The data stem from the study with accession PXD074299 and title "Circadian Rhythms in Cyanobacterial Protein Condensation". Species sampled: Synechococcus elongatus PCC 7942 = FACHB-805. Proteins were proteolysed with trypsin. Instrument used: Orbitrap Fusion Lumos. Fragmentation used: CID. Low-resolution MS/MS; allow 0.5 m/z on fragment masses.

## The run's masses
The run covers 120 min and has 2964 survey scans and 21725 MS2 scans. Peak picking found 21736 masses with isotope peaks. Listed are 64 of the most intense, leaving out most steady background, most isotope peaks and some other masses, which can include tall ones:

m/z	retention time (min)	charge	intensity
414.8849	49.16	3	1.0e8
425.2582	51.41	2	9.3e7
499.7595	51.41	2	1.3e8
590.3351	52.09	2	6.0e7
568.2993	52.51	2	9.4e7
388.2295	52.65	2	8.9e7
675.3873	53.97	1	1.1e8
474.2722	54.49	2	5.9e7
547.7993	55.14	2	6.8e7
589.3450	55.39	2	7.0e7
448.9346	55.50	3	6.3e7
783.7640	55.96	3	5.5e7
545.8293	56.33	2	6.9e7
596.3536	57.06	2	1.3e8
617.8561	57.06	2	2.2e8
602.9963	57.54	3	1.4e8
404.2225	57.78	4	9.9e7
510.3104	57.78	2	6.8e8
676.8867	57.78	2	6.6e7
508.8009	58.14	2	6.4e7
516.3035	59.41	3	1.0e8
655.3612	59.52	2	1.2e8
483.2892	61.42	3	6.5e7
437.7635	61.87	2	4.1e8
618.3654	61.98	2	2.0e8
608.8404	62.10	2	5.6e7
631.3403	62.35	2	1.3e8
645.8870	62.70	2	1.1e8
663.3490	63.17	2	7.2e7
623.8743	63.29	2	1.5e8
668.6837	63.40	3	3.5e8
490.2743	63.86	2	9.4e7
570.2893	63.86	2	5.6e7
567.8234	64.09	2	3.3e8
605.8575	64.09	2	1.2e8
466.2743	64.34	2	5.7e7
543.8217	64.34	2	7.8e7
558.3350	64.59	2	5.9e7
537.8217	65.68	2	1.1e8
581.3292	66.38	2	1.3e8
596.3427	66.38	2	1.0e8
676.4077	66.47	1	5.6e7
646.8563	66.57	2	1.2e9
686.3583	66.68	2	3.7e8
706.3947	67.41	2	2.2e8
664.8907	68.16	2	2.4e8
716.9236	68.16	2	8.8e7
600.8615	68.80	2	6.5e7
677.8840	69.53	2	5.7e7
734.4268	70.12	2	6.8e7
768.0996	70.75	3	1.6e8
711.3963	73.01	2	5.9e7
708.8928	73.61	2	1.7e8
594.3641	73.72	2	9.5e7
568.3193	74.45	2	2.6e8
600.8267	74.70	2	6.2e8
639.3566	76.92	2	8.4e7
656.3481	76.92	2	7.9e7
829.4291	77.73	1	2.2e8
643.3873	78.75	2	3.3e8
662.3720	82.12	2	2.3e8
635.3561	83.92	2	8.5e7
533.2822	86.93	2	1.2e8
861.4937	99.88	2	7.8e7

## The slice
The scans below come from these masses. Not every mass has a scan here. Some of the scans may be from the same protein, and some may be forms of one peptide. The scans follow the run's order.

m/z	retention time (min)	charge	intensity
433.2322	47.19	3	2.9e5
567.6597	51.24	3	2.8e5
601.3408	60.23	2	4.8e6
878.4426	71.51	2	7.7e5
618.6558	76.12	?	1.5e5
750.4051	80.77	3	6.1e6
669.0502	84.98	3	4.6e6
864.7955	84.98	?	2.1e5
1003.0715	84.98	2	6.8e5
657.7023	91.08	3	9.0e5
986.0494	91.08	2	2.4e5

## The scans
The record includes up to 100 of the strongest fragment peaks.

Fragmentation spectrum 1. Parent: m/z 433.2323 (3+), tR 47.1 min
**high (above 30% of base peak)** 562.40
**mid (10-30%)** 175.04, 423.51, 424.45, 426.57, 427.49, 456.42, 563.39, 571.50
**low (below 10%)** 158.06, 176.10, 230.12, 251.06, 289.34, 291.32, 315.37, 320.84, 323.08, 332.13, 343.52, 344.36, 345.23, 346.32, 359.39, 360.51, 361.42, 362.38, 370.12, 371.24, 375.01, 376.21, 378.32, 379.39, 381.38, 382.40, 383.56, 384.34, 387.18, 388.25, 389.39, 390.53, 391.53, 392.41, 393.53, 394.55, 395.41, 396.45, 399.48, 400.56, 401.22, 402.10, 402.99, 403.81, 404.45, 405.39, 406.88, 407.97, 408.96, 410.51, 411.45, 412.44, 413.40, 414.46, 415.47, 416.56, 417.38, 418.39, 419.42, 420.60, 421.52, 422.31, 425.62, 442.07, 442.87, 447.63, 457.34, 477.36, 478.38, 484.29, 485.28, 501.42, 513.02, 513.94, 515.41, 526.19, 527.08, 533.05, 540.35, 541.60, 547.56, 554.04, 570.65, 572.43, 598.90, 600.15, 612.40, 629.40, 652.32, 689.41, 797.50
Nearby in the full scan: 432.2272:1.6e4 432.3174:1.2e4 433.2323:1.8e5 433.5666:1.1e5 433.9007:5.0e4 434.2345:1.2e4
Sequence: [TMT6plex]-DRPANQPDR
ID confidence: almost certain
Alternatives: -
From: peptidoglycan lytic exotransglycosylase (Synpcc7942_0392, Q31R95)
Marked peaks:
175.04: y1
345.23: b1
387.18: y3
456.42: b6++
562.40: b8++
629.40: y5
797.50: y7

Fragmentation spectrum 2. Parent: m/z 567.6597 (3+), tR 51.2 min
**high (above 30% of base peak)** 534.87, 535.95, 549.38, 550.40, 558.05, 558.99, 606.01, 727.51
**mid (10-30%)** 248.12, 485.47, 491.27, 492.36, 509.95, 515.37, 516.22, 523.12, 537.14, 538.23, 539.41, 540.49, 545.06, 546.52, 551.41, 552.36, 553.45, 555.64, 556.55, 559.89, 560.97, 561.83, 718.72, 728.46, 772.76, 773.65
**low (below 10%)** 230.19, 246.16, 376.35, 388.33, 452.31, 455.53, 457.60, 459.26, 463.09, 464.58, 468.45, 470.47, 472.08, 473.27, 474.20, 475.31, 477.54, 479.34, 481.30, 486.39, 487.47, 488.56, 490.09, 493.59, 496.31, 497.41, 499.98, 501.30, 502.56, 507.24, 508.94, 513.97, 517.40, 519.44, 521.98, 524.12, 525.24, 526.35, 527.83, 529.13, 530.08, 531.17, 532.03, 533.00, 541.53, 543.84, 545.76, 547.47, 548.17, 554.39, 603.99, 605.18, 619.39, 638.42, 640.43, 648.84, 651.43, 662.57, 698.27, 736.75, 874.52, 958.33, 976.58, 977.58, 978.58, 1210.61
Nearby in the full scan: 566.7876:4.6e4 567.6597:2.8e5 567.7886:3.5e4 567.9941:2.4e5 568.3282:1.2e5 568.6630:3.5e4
Sequence: unassigned

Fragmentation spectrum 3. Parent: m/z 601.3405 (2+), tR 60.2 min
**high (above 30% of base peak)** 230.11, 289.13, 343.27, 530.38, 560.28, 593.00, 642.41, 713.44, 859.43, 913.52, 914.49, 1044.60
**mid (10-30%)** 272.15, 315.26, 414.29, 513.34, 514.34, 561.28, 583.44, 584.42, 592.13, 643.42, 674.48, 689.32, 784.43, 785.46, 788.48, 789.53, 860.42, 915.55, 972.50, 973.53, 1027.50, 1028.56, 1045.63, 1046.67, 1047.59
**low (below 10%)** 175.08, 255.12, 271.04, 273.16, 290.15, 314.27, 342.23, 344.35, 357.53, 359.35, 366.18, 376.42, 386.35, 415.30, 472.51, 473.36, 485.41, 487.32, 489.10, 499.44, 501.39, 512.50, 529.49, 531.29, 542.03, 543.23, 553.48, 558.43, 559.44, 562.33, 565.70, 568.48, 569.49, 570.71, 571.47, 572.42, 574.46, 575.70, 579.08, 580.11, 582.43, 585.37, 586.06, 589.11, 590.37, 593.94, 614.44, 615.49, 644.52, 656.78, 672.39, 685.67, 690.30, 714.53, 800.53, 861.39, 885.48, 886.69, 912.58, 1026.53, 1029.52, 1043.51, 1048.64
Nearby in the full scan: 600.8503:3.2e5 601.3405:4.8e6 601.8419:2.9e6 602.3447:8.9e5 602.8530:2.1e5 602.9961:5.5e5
Sequence: [TMT6plex]-LAVEAAENR
ID confidence: almost certain
Alternatives: -
From: Phosphate acyltransferase (plsX, Q31N85)
Marked peaks:
175.08: y1
272.15: y2-NH3
289.13: y2
315.26: a1
343.27: b1
386.35: a2
414.29: b2
415.30: b2 13C
485.41: a3
513.34: b3
514.34: b3 13C
560.28: y5
561.28: y5 13C
614.44: a4
642.41: b4
643.42: b4 13C
672.39: y6-NH3
689.32: y6
690.30: y6 13C
713.44: b5
714.53: b5 13C
784.43: b6
788.48: y7
789.53: y7 13C
859.43: y8
860.42: y8 13C
885.48: a7
913.52: b7
914.49: b7 13C
1027.50: b8
1028.56: b8 13C

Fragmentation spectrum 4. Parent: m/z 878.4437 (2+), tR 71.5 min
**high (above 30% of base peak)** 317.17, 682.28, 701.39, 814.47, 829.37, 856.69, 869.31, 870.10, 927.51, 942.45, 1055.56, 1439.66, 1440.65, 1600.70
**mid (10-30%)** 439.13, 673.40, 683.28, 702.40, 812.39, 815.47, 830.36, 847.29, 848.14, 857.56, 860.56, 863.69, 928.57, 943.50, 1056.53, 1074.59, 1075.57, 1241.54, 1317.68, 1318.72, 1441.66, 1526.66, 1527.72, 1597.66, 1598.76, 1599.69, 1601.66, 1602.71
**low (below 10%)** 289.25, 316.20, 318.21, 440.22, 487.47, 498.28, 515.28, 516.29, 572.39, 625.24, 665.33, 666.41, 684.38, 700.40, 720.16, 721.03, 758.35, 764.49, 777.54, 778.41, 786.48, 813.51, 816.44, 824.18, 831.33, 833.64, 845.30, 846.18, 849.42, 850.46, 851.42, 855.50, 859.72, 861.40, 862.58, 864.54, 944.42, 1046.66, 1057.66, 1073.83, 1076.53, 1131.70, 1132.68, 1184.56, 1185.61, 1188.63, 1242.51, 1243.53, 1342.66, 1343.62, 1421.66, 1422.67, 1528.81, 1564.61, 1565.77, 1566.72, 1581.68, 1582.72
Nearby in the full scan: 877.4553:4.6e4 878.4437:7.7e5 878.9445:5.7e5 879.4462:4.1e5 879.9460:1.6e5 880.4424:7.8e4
Sequence: [TMT6plex]-SPTGEIIFGGETM[Dioxidation]R
ID confidence: highly likely
Alternatives: -
From: Photosystem II CP43 reaction center protein (psbC, P11004)
Marked peaks:
289.25: a1
317.17: b1
439.13: y3
440.22: y3 13C
498.28: b3-NH3
515.28: b3
572.39: b4
625.24: y5
665.33: y6-NH3
666.41: y6-NH3 13C
673.40: a5
682.28: y6
701.39: b5
702.40: b5 13C
786.48: a6
812.39: y7-NH3
813.51: y7-NH3 13C
814.47: b6
815.47: b6 13C
829.37: y7
830.36: y7 13C
869.31: precursor-H2O++
927.51: b7
928.57: b7 13C
942.45: y8
943.50: y8 13C
1046.66: a8
1055.56: y9
1056.53: y9 13C
1074.59: b8
1075.57: b8 13C
1131.70: b9
1132.68: b9 13C
1184.56: y10
1185.61: y10 13C
1188.63: b10
1241.54: y11
1242.51: y11 13C
1317.68: b11
1318.72: b11 13C
1342.66: y12
1343.62: y12 13C
1421.66: y13-H2O
1422.67: y13-NH3
1439.66: y13
1440.65: y13 13C
1581.68: b13
1582.72: b13 13C

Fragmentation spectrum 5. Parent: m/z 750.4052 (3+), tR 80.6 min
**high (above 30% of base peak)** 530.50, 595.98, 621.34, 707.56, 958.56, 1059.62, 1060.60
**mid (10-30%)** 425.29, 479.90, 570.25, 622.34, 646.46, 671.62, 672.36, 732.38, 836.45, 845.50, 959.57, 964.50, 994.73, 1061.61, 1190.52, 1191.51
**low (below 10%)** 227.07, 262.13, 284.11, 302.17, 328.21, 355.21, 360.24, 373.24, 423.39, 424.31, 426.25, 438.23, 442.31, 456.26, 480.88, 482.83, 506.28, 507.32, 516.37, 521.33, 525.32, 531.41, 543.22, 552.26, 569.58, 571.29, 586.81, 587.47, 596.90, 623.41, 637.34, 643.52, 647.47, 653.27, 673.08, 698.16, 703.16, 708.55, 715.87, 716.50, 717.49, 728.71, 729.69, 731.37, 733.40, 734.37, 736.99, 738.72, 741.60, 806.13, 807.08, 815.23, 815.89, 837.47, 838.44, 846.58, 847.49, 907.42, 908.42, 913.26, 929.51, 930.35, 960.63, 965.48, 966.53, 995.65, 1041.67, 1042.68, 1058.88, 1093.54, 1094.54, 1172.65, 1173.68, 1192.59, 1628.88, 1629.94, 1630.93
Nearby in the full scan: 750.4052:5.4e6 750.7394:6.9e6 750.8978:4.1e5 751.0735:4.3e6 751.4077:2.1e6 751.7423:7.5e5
Sequence: [TMT6plex]-YLPLEITPEGASQPVYSR
ID confidence: almost certain
Alternatives: -
From: Peptidyl-prolyl cis-trans isomerase (Synpcc7942_0653, Q31QI4)
Marked peaks:
262.13: y2
425.29: y3
426.25: y3 13C
479.90: b6++
530.50: b7++
586.81: y11-H2O++
595.98: y11++
621.34: y5
622.34: y5 13C
646.46: y12++
672.36: b10++
707.56: b11++
716.50: b4
717.49: b4 13C
731.37: y6-H2O
732.38: y6-NH3
733.40: y6-NH3 13C
806.13: b13-H2O++
836.45: y7
837.47: y7 13C
845.50: b5
846.58: b5 13C
907.42: y8
908.42: y8 13C
958.56: b6
959.57: b6 13C
964.50: y9
965.48: y9 13C
994.73: b16++
1041.67: b7-H2O
1042.68: b7-H2O 13C
1059.62: b7
1060.60: b7 13C
1093.54: y10
1094.54: y10 13C
1190.52: y11
1191.51: y11 13C
1628.88: b13

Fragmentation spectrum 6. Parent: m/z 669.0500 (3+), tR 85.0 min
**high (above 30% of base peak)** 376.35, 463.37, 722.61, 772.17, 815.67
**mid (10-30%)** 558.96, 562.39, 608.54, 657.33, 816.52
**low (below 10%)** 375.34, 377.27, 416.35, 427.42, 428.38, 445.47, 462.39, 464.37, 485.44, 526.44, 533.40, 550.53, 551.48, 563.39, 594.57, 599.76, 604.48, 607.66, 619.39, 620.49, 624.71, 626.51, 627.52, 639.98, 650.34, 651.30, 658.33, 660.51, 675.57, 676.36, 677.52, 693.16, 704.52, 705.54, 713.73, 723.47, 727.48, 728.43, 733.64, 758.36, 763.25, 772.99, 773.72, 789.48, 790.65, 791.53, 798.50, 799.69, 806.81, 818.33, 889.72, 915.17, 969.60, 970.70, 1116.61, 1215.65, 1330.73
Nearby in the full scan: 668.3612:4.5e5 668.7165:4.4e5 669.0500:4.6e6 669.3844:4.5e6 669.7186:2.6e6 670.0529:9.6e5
Sequence: [TMT6plex]-DAPLTAGNFVDLVSK[TMT6plex]
ID confidence: almost certain
Alternatives: -
From: Peptidyl-prolyl cis-trans isomerase (Synpcc7942_0653, Q31QI4)
Marked peaks:
376.35: y1
377.27: y1 13C
463.37: y2
464.37: y2 13C
558.96: b9++
562.39: y3
563.39: y3 13C
608.54: b10++
626.51: b4
627.52: b4 13C
675.57: y4
722.61: b12++
772.17: b13++
790.65: y5
791.53: y5 13C
798.50: b6
799.69: b6 13C
815.67: b14++
889.72: y6

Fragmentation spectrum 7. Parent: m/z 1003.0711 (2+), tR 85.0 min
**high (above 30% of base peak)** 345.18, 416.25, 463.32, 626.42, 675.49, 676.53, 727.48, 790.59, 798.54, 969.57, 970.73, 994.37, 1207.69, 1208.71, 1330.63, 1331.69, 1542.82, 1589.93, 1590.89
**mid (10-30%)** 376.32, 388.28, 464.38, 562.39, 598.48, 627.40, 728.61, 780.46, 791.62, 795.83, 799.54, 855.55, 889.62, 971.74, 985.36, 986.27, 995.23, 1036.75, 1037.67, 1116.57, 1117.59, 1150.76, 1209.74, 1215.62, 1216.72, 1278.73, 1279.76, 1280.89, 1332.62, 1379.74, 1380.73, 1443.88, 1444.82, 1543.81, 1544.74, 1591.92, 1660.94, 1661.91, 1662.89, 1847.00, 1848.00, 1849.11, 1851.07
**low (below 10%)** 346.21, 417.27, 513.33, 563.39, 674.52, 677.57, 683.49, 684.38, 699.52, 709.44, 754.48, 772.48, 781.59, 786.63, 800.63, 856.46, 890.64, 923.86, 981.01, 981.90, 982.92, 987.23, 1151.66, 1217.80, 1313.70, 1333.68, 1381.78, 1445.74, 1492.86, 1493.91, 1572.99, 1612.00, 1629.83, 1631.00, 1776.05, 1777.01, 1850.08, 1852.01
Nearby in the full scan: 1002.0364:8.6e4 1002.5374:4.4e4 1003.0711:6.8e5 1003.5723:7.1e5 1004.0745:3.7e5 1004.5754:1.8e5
Same neutral mass as scan 6, at another charge and at about the same time. The peaks in common include that scan's b4, b6, y1, y2, y3, y4, y5 and y6.
Sequence: [TMT6plex]-DAPLTAGNFVDLVSK[TMT6plex]
ID confidence: almost certain
Alternatives: -
From: Peptidyl-prolyl cis-trans isomerase (Synpcc7942_0653, Q31QI4)
Marked peaks:
345.18: b1
376.32: y1
388.28: a2
416.25: b2
417.27: b2 13C
463.32: y2
464.38: y2 13C
513.33: b3
562.39: y3
563.39: y3 13C
598.48: a4
626.42: b4
627.40: b4 13C
675.49: y4
676.53: y4 13C
699.52: a5
709.44: b5-H2O
727.48: b5
728.61: b5 13C
772.48: y5-H2O
780.46: b6-H2O
781.59: b6-H2O 13C
786.63: y13-H2O++
790.59: y5
791.62: y5 13C
798.54: b6
799.54: b6 13C
855.55: b7
856.46: b7 13C
889.62: y6
890.64: y6 13C
969.57: b8
994.37: precursor-H2O++
1036.75: y7
1037.67: y7 13C
1116.57: b9
1117.59: b9 13C
1150.76: y8
1151.66: y8 13C
1207.69: y9
1208.71: y9 13C
1215.62: b10
1216.72: b10 13C
1278.73: y10
1279.76: y10 13C
1313.70: b11-NH3
1330.63: b11
1331.69: b11 13C
1379.74: y11
1380.73: y11 13C
1443.88: b12
1492.86: y12
1493.91: y12 13C
1542.82: b13
1543.81: b13 13C
1572.99: y13-NH3
1589.93: y13
1590.89: y13 13C
1612.00: b14-H2O
1629.83: b14
1631.00: b14 13C
1660.94: y14
1661.91: y14 13C

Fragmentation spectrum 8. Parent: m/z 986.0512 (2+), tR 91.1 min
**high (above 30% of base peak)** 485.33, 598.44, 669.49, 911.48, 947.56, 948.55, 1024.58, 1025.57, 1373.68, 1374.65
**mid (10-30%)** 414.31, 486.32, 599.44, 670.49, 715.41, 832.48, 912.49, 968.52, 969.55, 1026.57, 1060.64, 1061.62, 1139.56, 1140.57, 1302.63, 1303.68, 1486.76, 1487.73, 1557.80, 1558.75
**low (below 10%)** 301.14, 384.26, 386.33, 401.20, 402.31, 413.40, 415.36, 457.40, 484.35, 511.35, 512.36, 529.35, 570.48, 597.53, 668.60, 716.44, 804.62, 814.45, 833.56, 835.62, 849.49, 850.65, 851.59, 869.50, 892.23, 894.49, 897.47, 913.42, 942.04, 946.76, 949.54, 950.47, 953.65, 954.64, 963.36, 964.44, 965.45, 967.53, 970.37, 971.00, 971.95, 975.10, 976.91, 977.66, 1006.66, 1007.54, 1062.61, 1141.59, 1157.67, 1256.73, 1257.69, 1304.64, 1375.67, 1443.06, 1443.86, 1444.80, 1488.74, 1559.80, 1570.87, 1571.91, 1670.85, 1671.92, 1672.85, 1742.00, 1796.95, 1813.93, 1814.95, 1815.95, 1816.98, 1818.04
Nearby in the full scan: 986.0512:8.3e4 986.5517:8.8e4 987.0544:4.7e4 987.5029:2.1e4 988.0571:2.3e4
Sequence: [TMT6plex]-ALAIAYDLPVWQPER
ID confidence: almost certain
Alternatives: -
From: Methionyl-tRNA formyltransferase (fmt, Q31LC9)
Marked peaks:
301.14: b1
384.26: y3-NH3
386.33: a2
401.20: y3
402.31: y3 13C
414.31: b2
415.36: b2 13C
457.40: a3
485.33: b3
486.32: b3 13C
511.35: y4-H2O
529.35: y4
598.44: b4
599.44: b4 13C
669.49: b5
670.49: b5 13C
715.41: y5
716.44: y5 13C
804.62: a6
832.48: b6
833.56: b6 13C
894.49: y7-NH3
911.48: y7
912.49: y7 13C
947.56: b7
948.55: b7 13C
1007.54: y8-NH3
1024.58: y8
1025.57: y8 13C
1060.64: b8
1061.62: b8 13C
1139.56: y9
1140.57: y9 13C
1157.67: b9
1256.73: b10
1257.69: b10 13C
1302.63: y10
1303.68: y10 13C
1373.68: y11
1374.65: y11 13C
1486.76: y12
1487.73: y12 13C
1557.80: y13
1558.75: y13 13C
1570.87: b12
1571.91: b12 13C
1670.85: y14
1671.92: y14 13C
1796.95: b14

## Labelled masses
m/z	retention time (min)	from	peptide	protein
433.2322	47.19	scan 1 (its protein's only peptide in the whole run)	[TMT6plex]-DRPANQPDR	peptidoglycan lytic exotransglycosylase (Q31R95) (rests on one peptide)
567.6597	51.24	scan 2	no label	-
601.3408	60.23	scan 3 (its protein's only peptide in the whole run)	[TMT6plex]-LAVEAAENR	plsX (rests on one peptide)
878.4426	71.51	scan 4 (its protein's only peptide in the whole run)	[TMT6plex]-SPTGEIIFGGETM[Dioxidation]R	psbC (rests on one peptide)
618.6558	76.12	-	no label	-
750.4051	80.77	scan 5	[TMT6plex]-YLPLEITPEGASQPVYSR	Peptidyl-prolyl cis-trans isomerase (Q31QI4)
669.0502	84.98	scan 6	[TMT6plex]-DAPLTAGNFVDLVSK[TMT6plex]	Peptidyl-prolyl cis-trans isomerase (Q31QI4)
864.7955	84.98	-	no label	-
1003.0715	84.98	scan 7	[TMT6plex]-DAPLTAGNFVDLVSK[TMT6plex]	Peptidyl-prolyl cis-trans isomerase (Q31QI4)
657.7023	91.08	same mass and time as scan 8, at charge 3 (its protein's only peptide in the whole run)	[TMT6plex]-ALAIAYDLPVWQPER	fmt (rests on one peptide)
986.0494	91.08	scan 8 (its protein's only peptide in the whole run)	[TMT6plex]-ALAIAYDLPVWQPER	fmt (rests on one peptide)

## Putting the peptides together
- Scans 5, 6 and 7: 2 peptides of Peptidyl-prolyl cis-trans isomerase (Synpcc7942_0653, Q31QI4). These scans cover residues 74-88 and 140-157 of its 243 residues.